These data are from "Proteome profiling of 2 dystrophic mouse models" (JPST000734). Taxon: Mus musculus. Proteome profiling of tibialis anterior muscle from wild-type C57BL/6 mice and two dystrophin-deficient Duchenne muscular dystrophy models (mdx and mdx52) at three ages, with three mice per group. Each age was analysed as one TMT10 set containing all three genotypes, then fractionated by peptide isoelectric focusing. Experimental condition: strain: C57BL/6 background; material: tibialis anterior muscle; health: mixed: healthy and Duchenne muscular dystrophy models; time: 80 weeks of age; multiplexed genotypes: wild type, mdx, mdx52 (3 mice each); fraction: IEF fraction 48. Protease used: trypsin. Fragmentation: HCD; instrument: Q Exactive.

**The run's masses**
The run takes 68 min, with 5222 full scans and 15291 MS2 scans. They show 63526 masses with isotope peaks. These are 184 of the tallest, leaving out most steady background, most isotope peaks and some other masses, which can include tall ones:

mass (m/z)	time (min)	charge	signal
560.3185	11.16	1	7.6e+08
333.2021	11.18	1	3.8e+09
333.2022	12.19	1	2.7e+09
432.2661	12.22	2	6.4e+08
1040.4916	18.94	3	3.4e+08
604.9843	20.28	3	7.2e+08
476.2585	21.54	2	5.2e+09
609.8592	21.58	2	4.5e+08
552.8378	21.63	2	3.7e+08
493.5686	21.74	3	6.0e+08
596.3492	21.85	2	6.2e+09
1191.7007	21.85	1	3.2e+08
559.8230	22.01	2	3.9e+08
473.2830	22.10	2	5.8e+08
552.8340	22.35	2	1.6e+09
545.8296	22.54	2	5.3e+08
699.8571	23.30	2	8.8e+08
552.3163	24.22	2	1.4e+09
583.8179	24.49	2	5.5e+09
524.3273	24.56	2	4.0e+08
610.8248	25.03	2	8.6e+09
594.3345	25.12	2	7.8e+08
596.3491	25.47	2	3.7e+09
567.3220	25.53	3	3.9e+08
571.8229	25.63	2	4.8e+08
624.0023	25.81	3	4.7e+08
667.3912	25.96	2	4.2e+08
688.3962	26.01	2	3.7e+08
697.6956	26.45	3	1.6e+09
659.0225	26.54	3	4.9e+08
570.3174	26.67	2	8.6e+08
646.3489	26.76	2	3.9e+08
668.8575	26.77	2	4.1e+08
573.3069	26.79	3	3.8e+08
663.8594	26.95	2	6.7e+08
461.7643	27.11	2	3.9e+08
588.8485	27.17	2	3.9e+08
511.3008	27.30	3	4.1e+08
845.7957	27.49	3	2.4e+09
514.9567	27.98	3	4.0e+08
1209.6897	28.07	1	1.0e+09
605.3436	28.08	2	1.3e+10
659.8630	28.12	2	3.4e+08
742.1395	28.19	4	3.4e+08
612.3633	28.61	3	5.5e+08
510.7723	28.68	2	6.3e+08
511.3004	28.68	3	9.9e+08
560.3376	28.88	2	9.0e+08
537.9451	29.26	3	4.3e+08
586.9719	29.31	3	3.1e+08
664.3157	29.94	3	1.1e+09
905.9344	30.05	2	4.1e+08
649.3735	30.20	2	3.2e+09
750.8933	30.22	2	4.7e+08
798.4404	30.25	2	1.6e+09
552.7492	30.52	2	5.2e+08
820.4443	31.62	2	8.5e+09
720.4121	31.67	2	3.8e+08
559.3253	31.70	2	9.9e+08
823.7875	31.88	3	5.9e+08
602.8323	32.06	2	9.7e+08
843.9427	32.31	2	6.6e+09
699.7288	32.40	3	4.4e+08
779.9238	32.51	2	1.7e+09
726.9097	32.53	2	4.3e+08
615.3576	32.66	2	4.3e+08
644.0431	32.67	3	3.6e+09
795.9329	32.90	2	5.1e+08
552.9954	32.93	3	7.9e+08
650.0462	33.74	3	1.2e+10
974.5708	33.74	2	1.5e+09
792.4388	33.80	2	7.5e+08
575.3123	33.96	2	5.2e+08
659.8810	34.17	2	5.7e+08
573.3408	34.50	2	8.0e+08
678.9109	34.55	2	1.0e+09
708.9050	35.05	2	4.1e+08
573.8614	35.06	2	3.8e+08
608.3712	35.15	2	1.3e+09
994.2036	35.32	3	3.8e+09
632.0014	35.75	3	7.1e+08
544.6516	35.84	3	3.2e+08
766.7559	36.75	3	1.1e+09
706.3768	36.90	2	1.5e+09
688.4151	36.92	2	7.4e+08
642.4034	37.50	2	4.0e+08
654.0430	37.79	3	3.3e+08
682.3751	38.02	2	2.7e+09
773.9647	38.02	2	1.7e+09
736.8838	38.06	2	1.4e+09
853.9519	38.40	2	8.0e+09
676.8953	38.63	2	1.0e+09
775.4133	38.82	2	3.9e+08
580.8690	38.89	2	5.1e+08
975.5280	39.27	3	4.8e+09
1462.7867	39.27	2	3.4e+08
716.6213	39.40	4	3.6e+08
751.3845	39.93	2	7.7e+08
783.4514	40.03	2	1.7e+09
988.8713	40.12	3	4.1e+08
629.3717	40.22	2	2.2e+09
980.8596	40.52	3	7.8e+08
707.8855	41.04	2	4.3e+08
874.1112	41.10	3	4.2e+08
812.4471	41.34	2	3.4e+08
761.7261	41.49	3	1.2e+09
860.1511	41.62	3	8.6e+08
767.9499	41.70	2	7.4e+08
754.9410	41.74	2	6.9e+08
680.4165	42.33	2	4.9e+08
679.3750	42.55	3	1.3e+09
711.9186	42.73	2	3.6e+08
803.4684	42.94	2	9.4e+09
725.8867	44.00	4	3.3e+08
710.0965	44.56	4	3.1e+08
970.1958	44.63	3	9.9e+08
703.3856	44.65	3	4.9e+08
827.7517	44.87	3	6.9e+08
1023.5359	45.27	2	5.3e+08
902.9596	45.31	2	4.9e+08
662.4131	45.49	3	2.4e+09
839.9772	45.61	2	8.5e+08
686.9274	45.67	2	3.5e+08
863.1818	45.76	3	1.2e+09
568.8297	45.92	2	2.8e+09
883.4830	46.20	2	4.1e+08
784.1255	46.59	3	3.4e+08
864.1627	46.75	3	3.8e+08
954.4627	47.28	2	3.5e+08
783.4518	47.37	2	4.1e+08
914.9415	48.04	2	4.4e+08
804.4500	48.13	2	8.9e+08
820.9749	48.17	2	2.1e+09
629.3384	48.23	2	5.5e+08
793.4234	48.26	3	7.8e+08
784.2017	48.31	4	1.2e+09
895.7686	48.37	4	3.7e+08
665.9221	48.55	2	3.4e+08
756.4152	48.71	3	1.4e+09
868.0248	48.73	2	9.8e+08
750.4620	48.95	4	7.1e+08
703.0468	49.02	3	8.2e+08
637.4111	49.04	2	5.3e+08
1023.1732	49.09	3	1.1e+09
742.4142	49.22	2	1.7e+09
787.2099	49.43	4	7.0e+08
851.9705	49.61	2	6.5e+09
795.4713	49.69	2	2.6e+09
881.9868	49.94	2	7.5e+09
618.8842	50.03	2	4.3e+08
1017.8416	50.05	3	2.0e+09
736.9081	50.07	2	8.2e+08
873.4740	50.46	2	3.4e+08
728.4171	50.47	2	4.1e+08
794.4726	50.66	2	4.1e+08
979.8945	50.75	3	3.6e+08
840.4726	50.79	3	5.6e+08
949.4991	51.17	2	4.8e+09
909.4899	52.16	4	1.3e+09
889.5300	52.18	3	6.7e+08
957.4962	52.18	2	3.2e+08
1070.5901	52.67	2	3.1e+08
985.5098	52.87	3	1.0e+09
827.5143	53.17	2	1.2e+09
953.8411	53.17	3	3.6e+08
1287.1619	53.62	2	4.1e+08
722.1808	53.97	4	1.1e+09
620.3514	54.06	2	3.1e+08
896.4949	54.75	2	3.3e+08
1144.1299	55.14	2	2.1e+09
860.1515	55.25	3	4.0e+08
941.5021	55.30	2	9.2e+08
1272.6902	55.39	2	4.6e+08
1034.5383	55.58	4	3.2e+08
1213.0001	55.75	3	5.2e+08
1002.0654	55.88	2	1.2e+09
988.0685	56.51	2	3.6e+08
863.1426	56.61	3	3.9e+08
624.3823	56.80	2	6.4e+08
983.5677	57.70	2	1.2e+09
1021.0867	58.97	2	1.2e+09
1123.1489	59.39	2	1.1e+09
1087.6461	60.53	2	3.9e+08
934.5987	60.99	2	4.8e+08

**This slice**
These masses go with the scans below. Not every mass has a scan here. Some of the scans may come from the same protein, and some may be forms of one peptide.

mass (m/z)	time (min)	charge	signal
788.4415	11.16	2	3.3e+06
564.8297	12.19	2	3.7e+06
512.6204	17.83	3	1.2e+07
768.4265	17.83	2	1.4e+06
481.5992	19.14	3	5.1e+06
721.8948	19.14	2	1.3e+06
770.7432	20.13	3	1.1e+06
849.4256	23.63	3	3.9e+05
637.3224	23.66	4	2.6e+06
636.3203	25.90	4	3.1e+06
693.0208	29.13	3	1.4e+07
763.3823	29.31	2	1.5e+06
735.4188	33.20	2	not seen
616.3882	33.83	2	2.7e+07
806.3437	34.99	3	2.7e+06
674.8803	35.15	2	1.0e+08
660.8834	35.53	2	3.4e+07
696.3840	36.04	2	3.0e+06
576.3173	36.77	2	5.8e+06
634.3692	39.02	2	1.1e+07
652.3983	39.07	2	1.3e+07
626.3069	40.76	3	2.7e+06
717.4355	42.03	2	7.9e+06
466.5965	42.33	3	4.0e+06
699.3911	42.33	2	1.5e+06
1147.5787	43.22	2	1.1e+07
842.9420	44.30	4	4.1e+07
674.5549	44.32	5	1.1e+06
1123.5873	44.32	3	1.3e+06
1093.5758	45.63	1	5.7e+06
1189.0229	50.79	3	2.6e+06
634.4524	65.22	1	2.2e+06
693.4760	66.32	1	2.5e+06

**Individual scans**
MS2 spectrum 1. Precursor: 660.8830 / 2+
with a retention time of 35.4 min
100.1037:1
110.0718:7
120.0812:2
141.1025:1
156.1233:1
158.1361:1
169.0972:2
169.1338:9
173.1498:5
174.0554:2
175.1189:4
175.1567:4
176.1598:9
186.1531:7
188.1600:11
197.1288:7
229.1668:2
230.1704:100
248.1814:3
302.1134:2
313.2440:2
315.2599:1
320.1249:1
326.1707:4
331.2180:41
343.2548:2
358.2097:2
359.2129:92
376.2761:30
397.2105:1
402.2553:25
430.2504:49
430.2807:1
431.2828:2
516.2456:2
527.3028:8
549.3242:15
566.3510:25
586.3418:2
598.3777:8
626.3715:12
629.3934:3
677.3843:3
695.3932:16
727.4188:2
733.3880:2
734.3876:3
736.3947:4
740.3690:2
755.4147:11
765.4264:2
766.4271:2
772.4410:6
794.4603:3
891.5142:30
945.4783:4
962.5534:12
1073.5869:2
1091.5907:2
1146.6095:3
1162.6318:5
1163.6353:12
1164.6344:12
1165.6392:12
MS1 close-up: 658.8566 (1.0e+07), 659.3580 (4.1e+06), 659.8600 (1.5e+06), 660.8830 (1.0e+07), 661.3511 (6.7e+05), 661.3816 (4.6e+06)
Peaks accounted for:
376.2761	y1
566.3510	y2
695.3932	y3
794.4603	y4
891.5142	y5
962.5534	y6
359.2129	b1
430.2504	b2
527.3028	b3
626.3715	b4
755.4147	b5
549.3242	y2-NH3
677.3843	y3-H2O
331.2180	a1
402.2553	a2
598.3777	a4
727.4188	a5
141.1025	internal-AP-CO
169.0972	internal-AP
169.1338	internal-PV-CO
197.1288	internal-PV
302.1134	internal-EW[Trp->Kynurenin]-H2O
320.1249	internal-EW[Trp->Kynurenin]
326.1707	internal-PVE
397.2105	internal-APVE
516.2456	internal-PVEW[Trp->Kynurenin]
230.1704	cleaved tag
Top candidate: [TMT6plex]-EAPVEW[Trp->Kynurenin]K[TMT6plex] [90%]
Protein: Obscurin (Obscn, A2AAJ9)

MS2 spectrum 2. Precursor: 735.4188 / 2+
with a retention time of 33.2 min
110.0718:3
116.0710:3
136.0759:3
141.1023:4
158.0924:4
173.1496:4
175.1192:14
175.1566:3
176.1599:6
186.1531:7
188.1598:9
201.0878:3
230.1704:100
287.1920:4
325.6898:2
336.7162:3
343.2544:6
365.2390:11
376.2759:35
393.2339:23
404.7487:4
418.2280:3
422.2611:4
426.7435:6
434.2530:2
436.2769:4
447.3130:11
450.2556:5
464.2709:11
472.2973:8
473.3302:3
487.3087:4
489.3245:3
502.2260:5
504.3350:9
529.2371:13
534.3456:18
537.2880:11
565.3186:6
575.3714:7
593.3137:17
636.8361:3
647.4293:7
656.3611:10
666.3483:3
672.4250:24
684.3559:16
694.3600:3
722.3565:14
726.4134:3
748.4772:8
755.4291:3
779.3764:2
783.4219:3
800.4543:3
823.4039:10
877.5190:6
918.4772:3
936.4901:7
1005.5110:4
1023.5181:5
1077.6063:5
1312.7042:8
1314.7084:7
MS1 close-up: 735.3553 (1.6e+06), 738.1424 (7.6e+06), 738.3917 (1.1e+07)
Peaks accounted for:
376.2759	y1
447.3130	y2
534.3456	y3
647.4293	y4
748.4772	y5
877.5190	y6
1077.6063	y8
393.2339	b1
464.2709	b2
593.3137	b3
722.3565	b4
823.4039	b5
936.4901	b6
1023.5181	b7
918.4772	b6-H2O
1005.5110	b7-H2O
365.2390	a1
436.2769	a2
565.3186	a3
694.3600	a4
726.4134	precursor-H2O++
136.0759	imm(Y)
230.1704	cleaved tag
Top candidate: [TMT6plex]-YAEETLSAK[TMT6plex] [99%]
Protein: Obscurin (Obscn, A2AAJ9)

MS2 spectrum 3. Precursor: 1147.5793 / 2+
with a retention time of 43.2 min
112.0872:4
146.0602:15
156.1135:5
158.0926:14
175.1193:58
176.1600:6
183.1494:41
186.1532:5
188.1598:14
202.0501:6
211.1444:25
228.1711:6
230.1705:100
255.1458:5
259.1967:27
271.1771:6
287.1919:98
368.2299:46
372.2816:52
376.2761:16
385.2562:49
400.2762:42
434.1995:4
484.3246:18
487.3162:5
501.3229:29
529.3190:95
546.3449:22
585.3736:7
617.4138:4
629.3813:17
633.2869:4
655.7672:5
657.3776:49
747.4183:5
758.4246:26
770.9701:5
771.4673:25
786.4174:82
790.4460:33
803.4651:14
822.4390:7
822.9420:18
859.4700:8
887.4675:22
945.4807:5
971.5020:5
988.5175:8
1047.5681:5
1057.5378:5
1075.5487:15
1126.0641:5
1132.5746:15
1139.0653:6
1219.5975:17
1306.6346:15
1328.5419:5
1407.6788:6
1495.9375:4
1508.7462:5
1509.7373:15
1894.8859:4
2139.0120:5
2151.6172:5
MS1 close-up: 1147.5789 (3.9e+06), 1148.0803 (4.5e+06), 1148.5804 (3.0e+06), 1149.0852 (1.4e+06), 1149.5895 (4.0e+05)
Peaks accounted for:
175.1193	y1
385.2562	y3
484.3246	y4
585.3736	y5
1132.5746	y10
1407.6788	y13
1508.7462	y14
1894.8859	y17
287.1919	b1
400.2762	b2
529.3190	b3
657.3776	b4
786.4174	b5
887.4675	b6
988.5175	b7
1075.5487	b8
1219.5975	b10
1306.6346	b11
158.0926	y1-NH3
271.1771	y2-NH3
368.2299	y3-NH3
1057.5378	b8-H2O
259.1967	a1
372.2816	a2
501.3229	a3
629.3813	a4
758.4246	a5
859.4700	a6
1139.0653	precursor-NH3++
183.1494	internal-PI-CO
211.1444	internal-PI
112.0872	imm(R-NH3)
230.1705	cleaved tag
Top candidate: [TMT6plex]-GLEQETTSSGSQGW[Dioxidation]TVPIR [55%]
Protein: Obscurin (Obscn, A2AAJ9), if the peptide is right

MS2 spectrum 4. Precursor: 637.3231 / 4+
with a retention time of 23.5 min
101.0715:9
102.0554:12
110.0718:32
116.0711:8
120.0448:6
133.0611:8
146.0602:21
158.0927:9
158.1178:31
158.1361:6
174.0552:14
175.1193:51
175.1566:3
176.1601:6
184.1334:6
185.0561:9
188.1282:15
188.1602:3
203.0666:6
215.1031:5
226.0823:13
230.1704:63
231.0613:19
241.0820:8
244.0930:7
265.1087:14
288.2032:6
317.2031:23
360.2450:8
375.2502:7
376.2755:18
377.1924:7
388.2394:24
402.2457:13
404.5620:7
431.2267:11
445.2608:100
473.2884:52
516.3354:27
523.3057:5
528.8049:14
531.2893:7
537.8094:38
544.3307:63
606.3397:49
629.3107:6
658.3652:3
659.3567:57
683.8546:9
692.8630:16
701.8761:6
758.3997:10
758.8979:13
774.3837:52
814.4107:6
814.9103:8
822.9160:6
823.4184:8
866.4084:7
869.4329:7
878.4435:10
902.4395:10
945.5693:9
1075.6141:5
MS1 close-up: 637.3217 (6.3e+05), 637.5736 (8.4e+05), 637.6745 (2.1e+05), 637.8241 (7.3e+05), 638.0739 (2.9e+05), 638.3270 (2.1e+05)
Peaks accounted for:
175.1193	y1
288.2032	y2
402.2457	y3
531.2893	y4
945.5693	y6
473.2884	y6++
537.8094	y7++
606.3397	y8++
404.5620	y8+++
758.3997	y10++
822.9160	y11++
317.2031	b1
388.2394	b2
445.2608	b3
544.3307	b4
659.3567	b5
774.3837	b6
902.4395	b7
158.0927	y1-NH3
528.8049	y7-H2O++
692.8630	y9-NH3++
814.4107	y11-NH3++
878.4435	y12-NH3++
360.2450	a2
516.3354	a4
203.0666	internal-DD-CO
215.1031	internal-VD
231.0613	internal-DD
244.0930	internal-DQ
101.0715	imm(Q)
102.0554	imm(E)
110.0718	imm(H)
230.1704	cleaved tag
758.8979	y10++ M+1
814.9103	y11-NH3++ M+1
823.4184	y11++ M+1
Top candidate: [TMT6plex]-SAGVDDQENW[Trp->Kynurenin]HEGK[TMT6plex]ENIR [85%]
Protein: Cytosol aminopeptidase (Lap3, Q9CPY7)

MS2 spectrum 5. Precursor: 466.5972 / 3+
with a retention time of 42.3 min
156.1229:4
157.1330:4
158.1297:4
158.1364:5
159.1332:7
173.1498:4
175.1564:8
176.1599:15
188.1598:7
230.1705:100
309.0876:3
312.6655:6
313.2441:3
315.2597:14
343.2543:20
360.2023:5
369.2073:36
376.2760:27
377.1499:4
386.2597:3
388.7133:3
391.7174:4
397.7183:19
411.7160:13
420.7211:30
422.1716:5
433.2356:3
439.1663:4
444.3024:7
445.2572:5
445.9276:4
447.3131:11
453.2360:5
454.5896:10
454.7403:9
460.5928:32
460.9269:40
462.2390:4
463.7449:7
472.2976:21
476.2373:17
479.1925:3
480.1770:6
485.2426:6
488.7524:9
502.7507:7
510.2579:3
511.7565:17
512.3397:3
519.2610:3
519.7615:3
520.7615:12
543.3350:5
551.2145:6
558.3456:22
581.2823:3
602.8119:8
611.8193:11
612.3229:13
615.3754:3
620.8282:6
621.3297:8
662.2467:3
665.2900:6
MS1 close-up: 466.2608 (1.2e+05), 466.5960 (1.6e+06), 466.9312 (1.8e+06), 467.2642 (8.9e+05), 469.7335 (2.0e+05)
Peaks accounted for:
376.2760	y1
447.3131	y2
463.7449	y7++
343.2543	b1
472.2976	b2
543.3350	b3
454.7403	y7-H2O++
519.2610	y8-H2O++
315.2597	a1
444.3024	a2
460.5928	precursor-H2O+++
230.1705	cleaved tag
460.9269	precursor-H2O+++ M+1
519.7615	y8-H2O++ M+1
Top candidate: [TMT6plex]-LEAALGEAK[TMT6plex] + a calcium ion in place of two protons (+37.947 Da) (site open) [90%]
Protein: Prelamin-A/C (Lmna, P48678)

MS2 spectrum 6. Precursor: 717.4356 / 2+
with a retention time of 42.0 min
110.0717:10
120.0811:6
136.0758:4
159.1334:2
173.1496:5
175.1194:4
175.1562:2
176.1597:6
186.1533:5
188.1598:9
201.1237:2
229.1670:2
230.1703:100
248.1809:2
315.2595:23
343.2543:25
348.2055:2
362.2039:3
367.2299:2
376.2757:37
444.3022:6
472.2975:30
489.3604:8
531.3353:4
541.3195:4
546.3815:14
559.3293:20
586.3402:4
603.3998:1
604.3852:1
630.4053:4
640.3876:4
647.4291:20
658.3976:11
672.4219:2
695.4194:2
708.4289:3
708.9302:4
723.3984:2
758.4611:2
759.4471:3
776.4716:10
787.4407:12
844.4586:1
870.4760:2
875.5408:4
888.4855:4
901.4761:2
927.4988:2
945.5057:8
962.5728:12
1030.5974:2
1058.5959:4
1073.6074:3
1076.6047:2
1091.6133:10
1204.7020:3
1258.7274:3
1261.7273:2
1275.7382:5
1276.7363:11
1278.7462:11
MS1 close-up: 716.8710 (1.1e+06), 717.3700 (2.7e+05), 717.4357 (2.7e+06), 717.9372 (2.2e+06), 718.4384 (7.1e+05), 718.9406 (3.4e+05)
Peaks accounted for:
376.2757	y1
489.3604	y2
546.3815	y3
647.4291	y4
776.4716	y5
875.5408	y6
962.5728	y7
1091.6133	y8
343.2543	b1
472.2975	b2
559.3293	b3
658.3976	b4
787.4407	b5
888.4855	b6
945.5057	b7
1058.5959	b8
630.4053	y4-NH3
758.4611	y5-H2O
759.4471	y5-NH3
1073.6074	y8-H2O
541.3195	b3-H2O
640.3876	b4-H2O
870.4760	b6-H2O
927.4988	b7-H2O
315.2595	a1
444.3022	a2
531.3353	a3
1030.5974	a8
708.4289	precursor-H2O++
230.1703	cleaved tag
708.9302	precursor-H2O++ M+1
Top candidate: [TMT6plex]-IESVETGLK[TMT6plex] [99%]
Protein: Mitochondrial ribosome-associated GTPase 1 (Mtg1, Q8R2R6)

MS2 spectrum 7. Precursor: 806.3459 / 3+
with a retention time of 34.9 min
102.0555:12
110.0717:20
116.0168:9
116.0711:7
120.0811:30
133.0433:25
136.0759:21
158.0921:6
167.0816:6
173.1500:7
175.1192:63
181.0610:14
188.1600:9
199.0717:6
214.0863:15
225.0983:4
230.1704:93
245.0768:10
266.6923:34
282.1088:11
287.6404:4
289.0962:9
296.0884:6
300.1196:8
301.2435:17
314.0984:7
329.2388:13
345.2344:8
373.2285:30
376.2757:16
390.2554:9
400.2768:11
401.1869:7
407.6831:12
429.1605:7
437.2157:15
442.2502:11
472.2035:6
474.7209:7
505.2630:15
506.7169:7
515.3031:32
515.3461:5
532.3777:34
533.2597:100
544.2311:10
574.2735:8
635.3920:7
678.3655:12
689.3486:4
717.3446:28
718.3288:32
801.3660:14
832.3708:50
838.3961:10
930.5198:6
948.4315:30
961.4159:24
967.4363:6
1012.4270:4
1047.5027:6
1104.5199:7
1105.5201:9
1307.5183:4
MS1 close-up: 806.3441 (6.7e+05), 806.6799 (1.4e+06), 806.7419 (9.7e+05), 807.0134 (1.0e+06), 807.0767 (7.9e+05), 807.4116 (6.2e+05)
Peaks accounted for:
175.1192	y1
437.2157	y3
574.2735	y4
287.6404	y4++
718.3288	y6
1012.4270	y8
506.7169	y8++
373.2285	b1
533.2597	b2
717.3446	b4
832.3708	b5
961.4159	b6
158.0921	y1-NH3
801.3660	y7-CH4SO
948.4315	y8-CH4SO
474.7209	y8-CH4SO++
1047.5027	y9-CH4SO
1104.5199	y10-CH4SO
345.2344	a1
505.2630	a2
689.3486	a4
225.0983	internal-SH
245.0768	internal-DE
282.1088	internal-PSD-H2O
289.0962	internal-C[Carbamidomethyl]GA
300.1196	internal-PSD
429.1605	internal-PSDE
102.0555	imm(E)
110.0717	imm(H)
120.0811	imm(F)
133.0433	imm(C(cam))
230.1704	cleaved tag
1105.5201	y10-CH4SO M+1
Top candidate: [TMT6plex]-E[Methyl]C[Carbamidomethyl]PSDEC[Carbamidomethyl]GAGVFM[Oxidation]GSHFDR [90%]
Protein: Ubiquitin-ribosomal protein eS31 fusion protein (Rps27a, P62983)

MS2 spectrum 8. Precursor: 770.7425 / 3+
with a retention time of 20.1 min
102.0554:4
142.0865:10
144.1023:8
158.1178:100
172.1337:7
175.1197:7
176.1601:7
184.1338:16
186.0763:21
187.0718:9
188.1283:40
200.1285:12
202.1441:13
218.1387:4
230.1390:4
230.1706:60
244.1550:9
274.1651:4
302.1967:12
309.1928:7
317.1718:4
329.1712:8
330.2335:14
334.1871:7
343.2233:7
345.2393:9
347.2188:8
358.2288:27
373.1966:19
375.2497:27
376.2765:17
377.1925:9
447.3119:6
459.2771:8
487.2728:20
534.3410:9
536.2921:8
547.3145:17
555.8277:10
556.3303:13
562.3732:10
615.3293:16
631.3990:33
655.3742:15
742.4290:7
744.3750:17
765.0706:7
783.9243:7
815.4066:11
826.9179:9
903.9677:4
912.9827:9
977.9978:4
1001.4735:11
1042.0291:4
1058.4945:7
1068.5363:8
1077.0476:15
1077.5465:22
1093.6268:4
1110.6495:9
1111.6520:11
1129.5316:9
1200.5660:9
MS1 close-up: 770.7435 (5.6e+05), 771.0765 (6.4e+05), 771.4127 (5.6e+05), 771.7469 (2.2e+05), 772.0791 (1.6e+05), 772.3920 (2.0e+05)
Peaks accounted for:
376.2765	y1
447.3119	y2
534.3410	y3
631.3990	y4
1110.6495	y8
555.8277	y8++
655.3742	y11++
783.9243	y14++
358.2288	b1
487.2728	b2
615.3293	b3
744.3750	b4
815.4066	b5
1001.4735	b7
1058.4945	b8
1129.5316	b9
1200.5660	b10
742.4290	y5-H2O
1093.6268	y8-NH3
547.3145	y8-NH3++
903.9677	y16-NH3++
330.2335	a1
459.2771	a2
765.0706	precursor-NH3+++
102.0554	imm(E)
230.1706	cleaved tag
556.3303	y8++ M+1
1111.6520	y8 M+1
Top candidate: [TMT6plex]-QEQEAGEGAAPPREPSAK[TMT6plex] [99%]
Protein: F-box only protein 31 (Fbxo31, Q3TQF0)

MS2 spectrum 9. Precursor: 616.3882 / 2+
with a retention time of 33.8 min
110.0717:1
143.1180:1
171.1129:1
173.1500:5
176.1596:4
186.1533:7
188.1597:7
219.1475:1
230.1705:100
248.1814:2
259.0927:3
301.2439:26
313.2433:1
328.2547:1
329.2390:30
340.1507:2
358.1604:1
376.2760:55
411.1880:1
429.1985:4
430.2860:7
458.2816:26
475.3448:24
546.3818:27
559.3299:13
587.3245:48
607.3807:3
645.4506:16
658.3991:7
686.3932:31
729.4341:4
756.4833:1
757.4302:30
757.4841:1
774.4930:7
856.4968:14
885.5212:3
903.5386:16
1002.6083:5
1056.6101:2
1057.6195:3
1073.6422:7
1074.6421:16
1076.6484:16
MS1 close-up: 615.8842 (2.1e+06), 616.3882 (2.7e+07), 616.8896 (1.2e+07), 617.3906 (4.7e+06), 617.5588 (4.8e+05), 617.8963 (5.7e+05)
Peaks accounted for:
376.2760	y1
475.3448	y2
546.3818	y3
645.4506	y4
774.4930	y5
903.5386	y6
329.2390	b1
458.2816	b2
587.3245	b3
686.3932	b4
757.4302	b5
856.4968	b6
756.4833	y5-H2O
885.5212	y6-H2O
301.2439	a1
430.2860	a2
559.3299	a3
658.3991	a4
729.4341	a5
607.3807	precursor-H2O++
143.1180	internal-VA-CO
171.1129	internal-VA
259.0927	internal-EE
340.1507	internal-EEV-H2O
358.1604	internal-EEV
429.1985	internal-EEVA
230.1705	cleaved tag
Top candidate: [TMT6plex]-VEEVAVK[TMT6plex] [99%]
Protein: Neurofilament medium polypeptide (Nefm, P08553)

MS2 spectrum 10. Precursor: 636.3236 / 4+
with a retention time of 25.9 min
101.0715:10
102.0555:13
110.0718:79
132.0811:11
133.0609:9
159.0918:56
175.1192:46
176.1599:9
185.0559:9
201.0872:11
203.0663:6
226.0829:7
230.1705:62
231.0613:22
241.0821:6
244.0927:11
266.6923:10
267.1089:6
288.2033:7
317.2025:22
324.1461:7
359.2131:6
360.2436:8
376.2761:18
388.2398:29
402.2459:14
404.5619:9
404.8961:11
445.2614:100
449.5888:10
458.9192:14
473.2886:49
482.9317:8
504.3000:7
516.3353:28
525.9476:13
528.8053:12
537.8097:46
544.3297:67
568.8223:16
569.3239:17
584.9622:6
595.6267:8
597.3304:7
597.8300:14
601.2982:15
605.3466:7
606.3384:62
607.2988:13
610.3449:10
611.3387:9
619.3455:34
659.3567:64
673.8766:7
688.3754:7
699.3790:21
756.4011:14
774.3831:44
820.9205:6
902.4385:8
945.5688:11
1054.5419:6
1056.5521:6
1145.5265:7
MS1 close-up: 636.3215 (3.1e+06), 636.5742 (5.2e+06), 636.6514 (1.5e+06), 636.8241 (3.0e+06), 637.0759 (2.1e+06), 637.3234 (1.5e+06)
Against scan 4, this peptide measures about 4.00 Da lighter. Recurring here: that scan's y1, y2, y3, y6, y6++, y7++, y8++ and y8+++. Moved by the same mass, divided by the ion's charge: that scan's y10++ to 756.4011, y11++ to 820.9205.
Peaks accounted for:
175.1192	y1
288.2033	y2
402.2459	y3
945.5688	y6
473.2886	y6++
537.8097	y7++
606.3384	y8++
404.5619	y8+++
699.3790	y9++
756.4011	y10++
820.9205	y11++
317.2025	b1
388.2398	b2
445.2614	b3
544.3297	b4
659.3567	b5
774.3831	b6
902.4385	b7
1145.5265	b9
528.8053	y7-H2O++
597.3304	y8-H2O++
597.8300	y8-NH3++
360.2436	a2
516.3353	a4
203.0663	internal-DD-CO
231.0613	internal-DD
244.0927	internal-DQ
267.1089	internal-HE
324.1461	internal-WH
101.0715	imm(Q)
102.0555	imm(E)
110.0718	imm(H)
159.0918	imm(W)
230.1705	cleaved tag
404.8961	y8+++ M+1
Top candidate: [TMT6plex]-SAGVDDQENWHEGK[TMT6plex]ENIR [99%]
Protein: Cytosol aminopeptidase (Lap3, Q9CPY7)

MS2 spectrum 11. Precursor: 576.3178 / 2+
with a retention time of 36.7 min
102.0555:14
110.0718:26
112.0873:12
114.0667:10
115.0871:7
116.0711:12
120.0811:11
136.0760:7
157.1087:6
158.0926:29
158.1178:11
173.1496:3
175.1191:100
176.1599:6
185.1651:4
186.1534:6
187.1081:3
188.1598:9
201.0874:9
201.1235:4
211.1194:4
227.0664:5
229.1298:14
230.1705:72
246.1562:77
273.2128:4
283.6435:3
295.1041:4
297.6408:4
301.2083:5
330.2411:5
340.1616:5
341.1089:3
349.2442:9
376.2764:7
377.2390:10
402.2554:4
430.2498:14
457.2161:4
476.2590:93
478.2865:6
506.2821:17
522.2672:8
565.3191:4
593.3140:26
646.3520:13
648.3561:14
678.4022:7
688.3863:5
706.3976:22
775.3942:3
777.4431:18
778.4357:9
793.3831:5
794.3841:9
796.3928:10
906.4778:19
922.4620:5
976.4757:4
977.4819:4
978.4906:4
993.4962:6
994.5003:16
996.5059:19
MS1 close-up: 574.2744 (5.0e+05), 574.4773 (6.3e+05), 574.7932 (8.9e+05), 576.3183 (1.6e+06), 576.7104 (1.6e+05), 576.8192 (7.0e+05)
Peaks accounted for:
175.1191	y1
246.1562	y2
646.3520	y6
775.3942	y7
377.2390	b1
506.2821	b2
593.3140	b3
706.3976	b4
906.4778	b6
157.1087	y1-H2O
158.0926	y1-NH3
229.1298	y2-NH3
688.3863	b4-H2O
349.2442	a1
478.2865	a2
565.3191	a3
678.4022	a4
201.0874	internal-AE
201.1235	internal-SL
102.0555	imm(E)
112.0873	imm(R-NH3)
120.0811	imm(F)
230.1705	cleaved tag
Top candidate: [TMT6plex]-FESLAEAR [99%]
Protein: Obscurin (Obscn, A2AAJ9)

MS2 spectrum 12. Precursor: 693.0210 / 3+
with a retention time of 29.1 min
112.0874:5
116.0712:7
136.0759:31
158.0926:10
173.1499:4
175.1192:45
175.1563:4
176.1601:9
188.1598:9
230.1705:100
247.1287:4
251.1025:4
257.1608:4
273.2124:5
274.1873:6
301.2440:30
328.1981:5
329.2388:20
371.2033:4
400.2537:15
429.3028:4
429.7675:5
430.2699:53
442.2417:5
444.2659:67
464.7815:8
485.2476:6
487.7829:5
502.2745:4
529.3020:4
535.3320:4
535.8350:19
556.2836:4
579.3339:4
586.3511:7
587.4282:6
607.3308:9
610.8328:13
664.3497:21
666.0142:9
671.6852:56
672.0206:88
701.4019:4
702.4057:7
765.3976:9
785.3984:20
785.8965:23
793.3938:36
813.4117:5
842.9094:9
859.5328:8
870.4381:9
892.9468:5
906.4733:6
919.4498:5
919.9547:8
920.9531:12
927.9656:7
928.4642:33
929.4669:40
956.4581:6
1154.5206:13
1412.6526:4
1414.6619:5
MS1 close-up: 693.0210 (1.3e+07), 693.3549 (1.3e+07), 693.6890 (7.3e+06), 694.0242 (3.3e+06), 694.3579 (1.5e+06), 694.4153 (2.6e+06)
Peaks accounted for:
175.1192	y1
274.1873	y2
502.2745	y4
859.5328	y5
430.2699	y5++
487.7829	y6++
329.2388	b1
444.2659	b2
607.3308	b3
664.3497	b4
793.3938	b5
956.4581	b6
158.0926	y1-NH3
257.1608	y2-NH3
371.2033	y3-NH3
485.2476	y4-NH3
1154.5206	b8-CH4SO
301.2440	a1
579.3339	a3
765.3976	a5
928.4642	a6
671.6852	precursor-CH4SO+++
586.3511	internal-K[TMT6plex]NN
112.0874	imm(R-NH3)
136.0759	imm(Y)
230.1705	cleaved tag
672.0206	precursor-CH4SO+++ M+1
Top candidate: [TMT6plex]-VDYGEYM[Oxidation]DK[TMT6plex]NNVR [99%]
Protein: Single-stranded DNA-binding protein, mitochondrial (Ssbp1, Q9CYR0)

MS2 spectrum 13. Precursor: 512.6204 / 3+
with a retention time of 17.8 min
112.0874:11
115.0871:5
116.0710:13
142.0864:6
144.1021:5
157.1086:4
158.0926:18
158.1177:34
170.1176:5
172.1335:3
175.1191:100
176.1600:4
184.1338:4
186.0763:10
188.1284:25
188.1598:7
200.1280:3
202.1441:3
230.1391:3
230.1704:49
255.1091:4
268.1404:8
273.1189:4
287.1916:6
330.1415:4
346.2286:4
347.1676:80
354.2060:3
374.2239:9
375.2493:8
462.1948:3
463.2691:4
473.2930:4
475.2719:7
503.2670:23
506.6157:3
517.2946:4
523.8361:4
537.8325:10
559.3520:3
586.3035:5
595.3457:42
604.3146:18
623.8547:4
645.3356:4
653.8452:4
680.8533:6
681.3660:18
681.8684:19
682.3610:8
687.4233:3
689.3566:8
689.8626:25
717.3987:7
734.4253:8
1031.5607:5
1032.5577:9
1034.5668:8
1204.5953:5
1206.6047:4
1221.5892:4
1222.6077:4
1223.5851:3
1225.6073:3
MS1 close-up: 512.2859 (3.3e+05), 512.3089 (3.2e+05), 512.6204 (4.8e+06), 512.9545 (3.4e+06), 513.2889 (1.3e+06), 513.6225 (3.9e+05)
Peaks accounted for:
175.1191	y1
347.1676	y3
462.1948	y4
517.2946	y7++
287.1916	b1
374.2239	b2
503.2670	b3
604.3146	b4
717.3987	b5
537.8325	b6++
595.3457	b7++
623.8547	b8++
681.3660	b9++
157.1086	y1-H2O
158.0926	y1-NH3
273.1189	y2-NH3
330.1415	y3-NH3
586.3035	b4-H2O
346.2286	a2
475.2719	a3
506.6157	precursor-H2O+++
473.2930	internal-K[TMT6plex]D
687.4233	internal-TLK[TMT6plex]D
112.0874	imm(R-NH3)
230.1704	cleaved tag
681.8684	b9++ M+1
Top candidate: [TMT6plex]-GSETLK[TMT6plex]DGDR [99%]
Protein: Obscurin (Obscn, A2AAJ9)

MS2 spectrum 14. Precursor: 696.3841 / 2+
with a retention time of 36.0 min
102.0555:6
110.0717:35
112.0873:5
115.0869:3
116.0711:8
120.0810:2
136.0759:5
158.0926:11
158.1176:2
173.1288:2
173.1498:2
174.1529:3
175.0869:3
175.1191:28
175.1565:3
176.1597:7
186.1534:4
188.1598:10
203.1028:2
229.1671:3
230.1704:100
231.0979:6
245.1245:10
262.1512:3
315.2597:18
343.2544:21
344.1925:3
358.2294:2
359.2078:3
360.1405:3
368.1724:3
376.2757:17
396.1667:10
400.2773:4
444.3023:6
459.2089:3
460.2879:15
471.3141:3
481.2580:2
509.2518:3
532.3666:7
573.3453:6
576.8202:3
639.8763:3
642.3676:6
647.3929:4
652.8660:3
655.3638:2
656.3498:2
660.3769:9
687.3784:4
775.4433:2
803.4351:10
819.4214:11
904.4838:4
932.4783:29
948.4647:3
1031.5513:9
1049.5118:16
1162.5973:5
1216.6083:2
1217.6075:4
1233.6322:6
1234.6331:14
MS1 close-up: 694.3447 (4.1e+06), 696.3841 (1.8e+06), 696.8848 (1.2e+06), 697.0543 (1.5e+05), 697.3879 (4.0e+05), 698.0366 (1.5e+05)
Peaks accounted for:
175.1191	y1
262.1512	y2
460.2879	y4
819.4214	y7
948.4647	y8
1049.5118	y9
343.2544	b1
444.3023	b2
573.3453	b3
660.3769	b4
803.4351	b5
932.4783	b6
1031.5513	b7
158.0926	y1-NH3
245.1245	y2-NH3
344.1925	y3-NH3
642.3676	b4-H2O
315.2597	a1
775.4433	a5
904.4838	a6
687.3784	precursor-H2O++
203.1028	internal-TE-CO
231.0979	internal-TE
360.1405	internal-ESE[Methyl]
459.2089	internal-SE[Methyl]EV
102.0555	imm(E)
112.0873	imm(R-NH3)
230.1704	cleaved tag
Top candidate: [TMT6plex]-ITESE[Methyl]EVVSR [85%]
Protein: Prelamin-A/C (Lmna, P48678)

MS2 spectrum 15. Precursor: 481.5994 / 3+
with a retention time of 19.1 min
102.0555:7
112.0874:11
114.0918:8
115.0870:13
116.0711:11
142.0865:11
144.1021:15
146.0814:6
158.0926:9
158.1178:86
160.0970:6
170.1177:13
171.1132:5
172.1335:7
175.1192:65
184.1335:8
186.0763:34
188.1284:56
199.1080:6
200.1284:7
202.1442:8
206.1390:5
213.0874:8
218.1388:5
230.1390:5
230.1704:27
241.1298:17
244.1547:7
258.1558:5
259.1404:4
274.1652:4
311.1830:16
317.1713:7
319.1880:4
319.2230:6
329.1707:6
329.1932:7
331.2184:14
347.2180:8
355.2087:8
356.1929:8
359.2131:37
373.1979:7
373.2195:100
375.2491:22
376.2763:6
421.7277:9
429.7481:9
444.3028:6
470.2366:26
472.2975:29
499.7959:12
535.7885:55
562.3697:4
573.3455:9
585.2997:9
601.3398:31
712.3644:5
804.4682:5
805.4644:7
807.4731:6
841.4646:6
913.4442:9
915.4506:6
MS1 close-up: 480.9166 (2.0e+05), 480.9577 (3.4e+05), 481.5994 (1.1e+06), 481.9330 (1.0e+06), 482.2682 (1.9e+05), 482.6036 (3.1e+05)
Peaks accounted for:
175.1192	y1
373.2195	y3
585.2997	y5
421.7277	y7++
359.2131	b1
472.2975	b2
601.3398	b3
429.7481	b5++
535.7885	b7++
158.0926	y1-NH3
258.1558	y2-H2O
259.1404	y2-NH3
355.2087	y3-H2O
356.1929	y3-NH3
470.2366	y4-H2O
841.4646	b5-NH3
331.2184	a1
444.3028	a2
573.3455	a3
171.1132	internal-PT-CO
199.1080	internal-PT
213.0874	internal-PD
102.0555	imm(E)
112.0874	imm(R-NH3)
230.1704	cleaved tag
Top candidate: [TMT6plex]-ELETRPDPTR [99%]
Protein: Myeloid differentiation primary response protein MyD88 (Myd88, P22366)

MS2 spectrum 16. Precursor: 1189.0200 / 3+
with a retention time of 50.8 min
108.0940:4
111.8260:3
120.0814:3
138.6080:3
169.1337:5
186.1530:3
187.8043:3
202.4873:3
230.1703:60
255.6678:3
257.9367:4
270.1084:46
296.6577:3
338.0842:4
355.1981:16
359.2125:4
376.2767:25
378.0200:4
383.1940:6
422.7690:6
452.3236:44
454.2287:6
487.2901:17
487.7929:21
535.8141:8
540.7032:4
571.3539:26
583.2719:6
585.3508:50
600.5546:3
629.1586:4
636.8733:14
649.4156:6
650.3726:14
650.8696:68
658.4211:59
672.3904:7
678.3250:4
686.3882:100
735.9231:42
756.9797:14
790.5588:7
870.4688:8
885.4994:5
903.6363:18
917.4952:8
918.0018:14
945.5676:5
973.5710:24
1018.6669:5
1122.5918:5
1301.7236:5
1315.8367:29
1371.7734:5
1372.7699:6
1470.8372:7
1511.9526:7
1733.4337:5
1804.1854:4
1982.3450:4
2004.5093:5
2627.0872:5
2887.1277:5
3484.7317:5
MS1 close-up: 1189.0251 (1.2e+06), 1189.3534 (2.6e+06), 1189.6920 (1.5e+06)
Peaks accounted for:
376.2767	y1
790.5588	y3
903.6363	y4
452.3236	y4++
1018.6669	y5
1315.8367	y8
658.4211	y8++
1511.9526	y10
359.2125	b1
422.7690	b3++
973.5710	b4
487.2901	b4++
535.8141	b5++
585.3508	b6++
650.8696	b7++
1371.7734	b8
686.3882	b8++
1470.8372	b9
735.9231	b9++
870.4688	b12++
649.4156	y8-H2O++
918.0018	b13-H2O++
270.1084	internal-PGD
383.1940	internal-PGDL
454.2287	internal-PGDLA
583.2719	internal-PGDLAE
230.1703	cleaved tag
487.7929	b4++ M+1
1372.7699	b8 M+1
Top candidate: [TMT6plex]-EQK[TMT6plex]EPVMAVPGDLAEPVPSLDLGK[TMT6plex]K[TMT6plex] via the M+1 peak [99%]
Protein: Myozenin-3 (Myoz3, Q8R4E4)

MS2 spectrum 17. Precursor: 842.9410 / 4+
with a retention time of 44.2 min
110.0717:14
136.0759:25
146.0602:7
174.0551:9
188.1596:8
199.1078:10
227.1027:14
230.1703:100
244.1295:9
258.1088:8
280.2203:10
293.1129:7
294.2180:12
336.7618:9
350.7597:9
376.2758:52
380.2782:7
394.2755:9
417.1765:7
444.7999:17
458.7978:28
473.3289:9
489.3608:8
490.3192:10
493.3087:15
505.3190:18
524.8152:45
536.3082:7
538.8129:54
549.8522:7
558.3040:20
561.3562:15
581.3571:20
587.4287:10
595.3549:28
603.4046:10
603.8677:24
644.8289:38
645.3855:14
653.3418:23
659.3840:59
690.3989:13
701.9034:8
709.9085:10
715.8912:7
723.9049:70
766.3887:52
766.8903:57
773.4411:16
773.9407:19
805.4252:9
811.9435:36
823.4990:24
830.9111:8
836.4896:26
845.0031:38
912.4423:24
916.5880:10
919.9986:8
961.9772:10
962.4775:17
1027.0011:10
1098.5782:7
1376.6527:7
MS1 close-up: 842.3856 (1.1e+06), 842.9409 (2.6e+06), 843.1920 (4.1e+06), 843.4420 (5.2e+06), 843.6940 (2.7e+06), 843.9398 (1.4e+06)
Peaks accounted for:
376.2758	y1
490.3192	y2
561.3562	y3
690.3989	y4
805.4252	y5
558.3040	y8++
653.3418	y9++
766.3887	y11++
830.9111	y12++
912.4423	y13++
961.9772	y14++
587.4287	b1
294.2180	b1++
350.7597	b2++
394.2755	b3++
916.5880	b4
458.7978	b4++
538.8129	b5++
595.3549	b6++
659.3840	b7++
723.9049	b8++
773.4411	b9++
1098.5782	y8-NH3
644.8289	y9-NH3++
199.1078	internal-EP-CO
227.1027	internal-EP
258.1088	internal-QE
293.1129	internal-YE
417.1765	internal-PEW[Trp->Kynurenin]
136.0759	imm(Y)
230.1703	cleaved tag
766.8903	y11++ M+1
773.9407	b9++ M+1
962.4775	y14++ M+1
Top candidate: [TMT6plex]-K[TMT6plex]LSEC[Carbamidomethyl]LQEVYEPEW[Trp->Kynurenin]PGRDEANK[TMT6plex] [90%]
Protein: Myc box-dependent-interacting protein 1 (Bin1, O08539)

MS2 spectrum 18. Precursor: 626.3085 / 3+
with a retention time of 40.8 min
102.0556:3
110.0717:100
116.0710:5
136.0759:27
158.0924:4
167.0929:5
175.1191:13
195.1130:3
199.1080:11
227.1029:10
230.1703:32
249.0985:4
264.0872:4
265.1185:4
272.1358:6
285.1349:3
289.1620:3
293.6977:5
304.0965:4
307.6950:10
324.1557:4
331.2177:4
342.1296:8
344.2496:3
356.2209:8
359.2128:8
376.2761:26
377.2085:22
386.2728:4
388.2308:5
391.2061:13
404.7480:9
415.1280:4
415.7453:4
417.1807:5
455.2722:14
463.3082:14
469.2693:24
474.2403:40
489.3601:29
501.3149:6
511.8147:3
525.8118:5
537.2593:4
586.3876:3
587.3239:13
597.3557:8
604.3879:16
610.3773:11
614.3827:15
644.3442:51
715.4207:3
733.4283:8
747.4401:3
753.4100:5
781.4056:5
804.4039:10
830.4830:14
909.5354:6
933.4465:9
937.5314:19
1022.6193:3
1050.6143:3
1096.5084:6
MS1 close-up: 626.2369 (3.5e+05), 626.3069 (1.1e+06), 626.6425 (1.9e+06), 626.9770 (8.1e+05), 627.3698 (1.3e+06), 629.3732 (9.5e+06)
Peaks accounted for:
175.1191	y1
289.1620	y2
388.2308	y3
501.3149	y4
804.4039	y6
933.4465	y7
1096.5084	y8
359.2128	b1
474.2403	b2
587.3239	b3
644.3442	b4
781.4056	b5
391.2061	b5++
537.2593	b7++
158.0924	y1-NH3
272.1358	y2-NH3
331.2177	a1
753.4100	a5
304.0965	internal-C[Carbamidomethyl]E[Methyl]
356.2209	internal-E[Methyl]LV
417.1807	internal-C[Carbamidomethyl]E[Methyl]L
102.0556	imm(E)
110.0717	imm(H)
136.0759	imm(Y)
230.1703	cleaved tag
Top candidate: [TMT6plex]-EDLGHYEC[Carbamidomethyl]E[Methyl]LVNR [90%]
Protein: Obscurin (Obscn, A2AAJ9)

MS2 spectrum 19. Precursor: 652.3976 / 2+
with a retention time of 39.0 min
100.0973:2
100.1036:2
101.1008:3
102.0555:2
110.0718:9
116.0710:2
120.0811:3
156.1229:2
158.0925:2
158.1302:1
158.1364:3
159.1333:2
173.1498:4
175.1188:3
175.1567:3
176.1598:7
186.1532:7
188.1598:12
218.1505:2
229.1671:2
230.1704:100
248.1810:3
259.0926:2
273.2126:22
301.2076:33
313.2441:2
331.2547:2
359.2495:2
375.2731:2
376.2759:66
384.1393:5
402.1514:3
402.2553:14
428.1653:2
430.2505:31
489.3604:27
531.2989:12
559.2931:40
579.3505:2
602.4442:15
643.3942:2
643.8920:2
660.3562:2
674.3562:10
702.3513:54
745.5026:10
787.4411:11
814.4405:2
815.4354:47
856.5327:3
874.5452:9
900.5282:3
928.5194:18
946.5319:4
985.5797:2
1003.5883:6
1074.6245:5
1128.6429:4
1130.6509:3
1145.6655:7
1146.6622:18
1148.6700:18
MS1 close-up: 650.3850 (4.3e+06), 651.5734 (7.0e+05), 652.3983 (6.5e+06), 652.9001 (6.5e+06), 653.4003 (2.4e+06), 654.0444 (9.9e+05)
Peaks accounted for:
376.2759	y1
489.3604	y2
602.4442	y3
745.5026	y4
874.5452	y5
1003.5883	y6
301.2076	b1
430.2505	b2
559.2931	b3
702.3513	b4
815.4354	b5
928.5194	b6
359.2495	y1-NH3
856.5327	y5-H2O
985.5797	y6-H2O
273.2126	a1
402.2553	a2
531.2989	a3
674.3562	a4
787.4411	a5
900.5282	a6
643.3942	precursor-H2O++
259.0926	internal-EE
384.1393	internal-EEE[Methyl]-H2O
402.1514	internal-EEE[Methyl]
102.0555	imm(E)
230.1704	cleaved tag
643.8920	precursor-H2O++ M+1
Top candidate: [TMT6plex]-AEEE[Methyl]LIK[TMT6plex] [90%]
Protein: Myc box-dependent-interacting protein 1 (Bin1, O08539) (or a close relative)

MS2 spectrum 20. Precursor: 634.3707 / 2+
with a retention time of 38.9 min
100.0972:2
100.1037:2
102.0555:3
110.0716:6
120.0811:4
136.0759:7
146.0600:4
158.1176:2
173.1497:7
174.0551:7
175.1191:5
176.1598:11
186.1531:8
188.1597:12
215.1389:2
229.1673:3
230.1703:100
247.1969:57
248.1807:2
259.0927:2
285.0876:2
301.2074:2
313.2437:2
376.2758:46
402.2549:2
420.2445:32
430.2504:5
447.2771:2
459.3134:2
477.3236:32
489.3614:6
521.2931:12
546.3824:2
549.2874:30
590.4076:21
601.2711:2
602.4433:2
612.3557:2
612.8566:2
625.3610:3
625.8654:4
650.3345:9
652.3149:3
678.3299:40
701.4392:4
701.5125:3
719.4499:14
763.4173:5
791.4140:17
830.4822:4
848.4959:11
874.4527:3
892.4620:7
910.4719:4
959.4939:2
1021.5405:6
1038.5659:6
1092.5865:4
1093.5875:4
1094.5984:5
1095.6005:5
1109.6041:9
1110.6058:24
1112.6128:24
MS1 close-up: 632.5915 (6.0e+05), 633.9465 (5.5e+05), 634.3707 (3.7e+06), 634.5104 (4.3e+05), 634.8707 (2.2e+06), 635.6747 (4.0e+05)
Peaks accounted for: none
Top candidate: unassigned

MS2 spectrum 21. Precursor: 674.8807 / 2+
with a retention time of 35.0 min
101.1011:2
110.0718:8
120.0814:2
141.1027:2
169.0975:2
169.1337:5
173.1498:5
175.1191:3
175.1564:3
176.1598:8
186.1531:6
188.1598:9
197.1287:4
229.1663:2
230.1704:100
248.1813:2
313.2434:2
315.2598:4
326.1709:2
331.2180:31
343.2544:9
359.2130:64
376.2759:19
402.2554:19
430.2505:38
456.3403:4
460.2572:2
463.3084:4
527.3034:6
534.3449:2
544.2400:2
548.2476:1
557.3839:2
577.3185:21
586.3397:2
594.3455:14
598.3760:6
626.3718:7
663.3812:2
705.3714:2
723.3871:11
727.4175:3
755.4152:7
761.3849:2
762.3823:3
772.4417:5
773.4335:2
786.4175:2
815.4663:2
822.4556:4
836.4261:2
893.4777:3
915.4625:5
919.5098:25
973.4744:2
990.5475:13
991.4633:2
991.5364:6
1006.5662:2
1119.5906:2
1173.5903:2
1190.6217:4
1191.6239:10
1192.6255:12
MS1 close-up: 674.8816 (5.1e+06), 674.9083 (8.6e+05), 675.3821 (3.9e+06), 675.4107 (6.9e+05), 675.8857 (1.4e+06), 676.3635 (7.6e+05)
Compared with scan 1, this peptide measures about 28.00 Da heavier. Shared peaks include scan 1's b1, b2, b3, b4, b5 and y1. Moved by the same mass: scan 1's y2 to 594.3455, y3 to 723.3871, y4 to 822.4556, y5 to 919.5098, y6 to 990.5475.
Peaks accounted for:
376.2759	y1
594.3455	y2
723.3871	y3
822.4556	y4
919.5098	y5
460.2572	y5++
990.5475	y6
359.2130	b1
430.2505	b2
527.3034	b3
626.3718	b4
755.4152	b5
577.3185	y2-NH3
705.3714	y3-H2O
331.2180	a1
402.2554	a2
598.3760	a4
727.4175	a5
141.1027	internal-AP-CO
169.0975	internal-AP
169.1337	internal-PV-CO
197.1287	internal-PV
326.1709	internal-PVE
544.2400	internal-PVEW[Dioxidation]
230.1704	cleaved tag
Top candidate: [TMT6plex]-EAPVEW[Dioxidation]K[TMT6plex] [90%]
Protein: Obscurin (Obscn, A2AAJ9)

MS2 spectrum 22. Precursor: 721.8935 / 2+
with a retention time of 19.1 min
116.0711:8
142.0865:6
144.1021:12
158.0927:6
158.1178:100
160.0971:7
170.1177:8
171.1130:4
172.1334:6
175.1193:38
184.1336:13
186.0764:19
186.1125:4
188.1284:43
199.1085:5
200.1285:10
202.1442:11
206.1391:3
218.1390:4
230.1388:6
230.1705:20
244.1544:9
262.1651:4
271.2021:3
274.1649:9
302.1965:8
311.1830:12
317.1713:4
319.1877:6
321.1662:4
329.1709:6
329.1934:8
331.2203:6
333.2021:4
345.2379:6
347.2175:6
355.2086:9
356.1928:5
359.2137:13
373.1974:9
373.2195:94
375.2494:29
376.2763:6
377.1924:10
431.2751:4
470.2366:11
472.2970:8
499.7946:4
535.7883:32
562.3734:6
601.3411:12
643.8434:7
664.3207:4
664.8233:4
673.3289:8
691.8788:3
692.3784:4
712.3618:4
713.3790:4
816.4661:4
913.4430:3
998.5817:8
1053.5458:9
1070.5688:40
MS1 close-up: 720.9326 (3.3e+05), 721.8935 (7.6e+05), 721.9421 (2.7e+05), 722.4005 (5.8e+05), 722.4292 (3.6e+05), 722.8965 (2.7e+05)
Same neutral mass as scan 15, at another charge and at about the same time. Shared peaks include scan 15's b1, b2, b3, b7++, y1 and y3.
Peaks accounted for:
175.1193	y1
373.2195	y3
359.2137	b1
472.2970	b2
601.3411	b3
1070.5688	b7
535.7883	b7++
158.0927	y1-NH3
355.2086	y3-H2O
356.1928	y3-NH3
470.2366	y4-H2O
1053.5458	b7-NH3
331.2203	a1
713.3790	precursor-NH3++
230.1705	cleaved tag
Top candidate: [TMT6plex]-ELETRPDPTR [95%]
Protein: Myeloid differentiation primary response protein MyD88 (Myd88, P22366)

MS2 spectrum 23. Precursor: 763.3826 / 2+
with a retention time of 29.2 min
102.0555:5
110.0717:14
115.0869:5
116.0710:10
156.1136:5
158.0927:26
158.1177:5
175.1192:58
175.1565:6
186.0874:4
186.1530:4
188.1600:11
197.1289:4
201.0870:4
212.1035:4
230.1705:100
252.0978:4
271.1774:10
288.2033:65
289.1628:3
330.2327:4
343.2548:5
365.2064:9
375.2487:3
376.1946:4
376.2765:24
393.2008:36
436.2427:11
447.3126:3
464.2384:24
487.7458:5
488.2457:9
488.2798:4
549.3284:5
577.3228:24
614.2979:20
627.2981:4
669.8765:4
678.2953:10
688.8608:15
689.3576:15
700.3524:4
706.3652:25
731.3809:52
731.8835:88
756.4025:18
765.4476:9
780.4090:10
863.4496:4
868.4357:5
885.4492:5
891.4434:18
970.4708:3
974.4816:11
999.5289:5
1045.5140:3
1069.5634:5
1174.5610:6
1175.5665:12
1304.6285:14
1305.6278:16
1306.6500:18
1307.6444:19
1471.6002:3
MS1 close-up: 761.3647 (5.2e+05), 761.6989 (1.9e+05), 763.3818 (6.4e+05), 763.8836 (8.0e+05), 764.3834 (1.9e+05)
Peaks accounted for:
175.1192	y1
288.2033	y2
488.2798	y4
393.2008	b1
464.2384	b2
577.3228	b3
706.3652	b4
891.4434	b6
158.0927	y1-NH3
271.1774	y2-NH3
756.4025	y7-CH4SO
885.4492	y8-CH4SO
1069.5634	y10-CH4SO
974.4816	b7-CH4SO
1045.5140	b8-CH4SO
1174.5610	b9-CH4SO
365.2064	a1
436.2427	a2
549.3284	a3
863.4496	a6
731.3809	precursor-CH4SO++
102.0555	imm(E)
230.1705	cleaved tag
731.8835	precursor-CH4SO++ M+1
Top candidate: [TMT6plex]-M[Dioxidation]ALEGQM[Oxidation]AELR [90%]
Protein: Obscurin (Obscn, A2AAJ9)

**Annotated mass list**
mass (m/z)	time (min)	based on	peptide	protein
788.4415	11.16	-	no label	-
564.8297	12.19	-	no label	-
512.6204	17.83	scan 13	[TMT6plex]-GSETLK[TMT6plex]DGDR	Obscn
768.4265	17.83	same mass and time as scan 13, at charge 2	[TMT6plex]-GSETLK[TMT6plex]DGDR	Obscn
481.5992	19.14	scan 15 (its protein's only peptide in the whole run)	[TMT6plex]-ELETRPDPTR	Myd88 (rests on one peptide)
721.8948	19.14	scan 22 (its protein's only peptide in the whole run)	[TMT6plex]-ELETRPDPTR	Myd88 (rests on one peptide)
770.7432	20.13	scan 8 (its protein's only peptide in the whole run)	[TMT6plex]-QEQEAGEGAAPPREPSAK[TMT6plex]	Fbxo31 (rests on one peptide)
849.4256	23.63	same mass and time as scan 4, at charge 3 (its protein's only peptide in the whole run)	[TMT6plex]-SAGVDDQENW[Trp->Kynurenin]HEGK[TMT6plex]ENIR	Lap3 (rests on one peptide)
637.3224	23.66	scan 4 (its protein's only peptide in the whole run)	[TMT6plex]-SAGVDDQENW[Trp->Kynurenin]HEGK[TMT6plex]ENIR	Lap3 (rests on one peptide)
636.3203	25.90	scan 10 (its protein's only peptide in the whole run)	[TMT6plex]-SAGVDDQENWHEGK[TMT6plex]ENIR	Lap3 (rests on one peptide)
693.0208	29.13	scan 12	[TMT6plex]-VDYGEYM[Oxidation]DK[TMT6plex]NNVR	Ssbp1
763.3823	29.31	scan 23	[TMT6plex]-M[Dioxidation]ALEGQM[Oxidation]AELR	Obscn
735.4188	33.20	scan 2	[TMT6plex]-YAEETLSAK[TMT6plex]	Obscn
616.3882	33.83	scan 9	[TMT6plex]-VEEVAVK[TMT6plex]	Nefm
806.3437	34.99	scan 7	[TMT6plex]-E[Methyl]C[Carbamidomethyl]PSDEC[Carbamidomethyl]GAGVFM[Oxidation]GSHFDR	Rps27a
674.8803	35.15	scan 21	[TMT6plex]-EAPVEW[Dioxidation]K[TMT6plex]	Obscn
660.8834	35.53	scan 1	[TMT6plex]-EAPVEW[Trp->Kynurenin]K[TMT6plex]	Obscn
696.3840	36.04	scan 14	[TMT6plex]-ITESE[Methyl]EVVSR	Lmna
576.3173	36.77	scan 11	[TMT6plex]-FESLAEAR	Obscn
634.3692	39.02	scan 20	no label	-
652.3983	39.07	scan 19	[TMT6plex]-AEEE[Methyl]LIK[TMT6plex]	Bin1 (or a close relative)
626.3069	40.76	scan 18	[TMT6plex]-EDLGHYEC[Carbamidomethyl]E[Methyl]LVNR	Obscn
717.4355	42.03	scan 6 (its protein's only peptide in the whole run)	[TMT6plex]-IESVETGLK[TMT6plex]	Mtg1 (rests on one peptide)
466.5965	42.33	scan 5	[TMT6plex]-LEAALGEAK[TMT6plex] and a calcium ion in place of two protons (+37.947 Da), position not fixed by the fragments	Lmna
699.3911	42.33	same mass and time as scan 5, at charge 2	[TMT6plex]-LEAALGEAK[TMT6plex] with a calcium ion in place of two protons (+37.947 Da); the site is not settled	Lmna
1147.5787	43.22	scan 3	[TMT6plex]-GLEQETTSSGSQGW[Dioxidation]TVPIR (uncertain)	Obscn, if the peptide is right
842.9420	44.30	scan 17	[TMT6plex]-K[TMT6plex]LSEC[Carbamidomethyl]LQEVYEPEW[Trp->Kynurenin]PGRDEANK[TMT6plex]	Bin1
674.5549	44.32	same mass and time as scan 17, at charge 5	[TMT6plex]-K[TMT6plex]LSEC[Carbamidomethyl]LQEVYEPEW[Trp->Kynurenin]PGRDEANK[TMT6plex]	Bin1
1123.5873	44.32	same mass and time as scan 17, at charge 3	[TMT6plex]-K[TMT6plex]LSEC[Carbamidomethyl]LQEVYEPEW[Trp->Kynurenin]PGRDEANK[TMT6plex]	Bin1
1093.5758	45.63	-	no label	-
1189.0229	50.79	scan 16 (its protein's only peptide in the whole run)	[TMT6plex]-EQK[TMT6plex]EPVMAVPGDLAEPVPSLDLGK[TMT6plex]K[TMT6plex] via the M+1 peak	Myoz3 (rests on one peptide)
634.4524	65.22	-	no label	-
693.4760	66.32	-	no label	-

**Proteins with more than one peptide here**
- Scans 1, 2, 11, 13, 18, 21 and 23: 6 peptides of Obscurin (Obscn, A2AAJ9). These scans cover residues 2948-2958, 3732-3738, 4004-4013, 6011-6018, 6756-6764 and 7124-7136 of its 8886 residues. Scan 3 may belong here too.
- Scans 5 and 14: 2 peptides of Prelamin-A/C (Lmna, P48678). These scans cover residues 63-72 and 172-180 of its 665 residues.
- Scans 17 and 19: 2 peptides of Myc box-dependent-interacting protein 1 (Bin1, O08539). These scans cover residues 81-102 and 205-211 of its 588 residues. 1 of the peptides could also come from a close relative.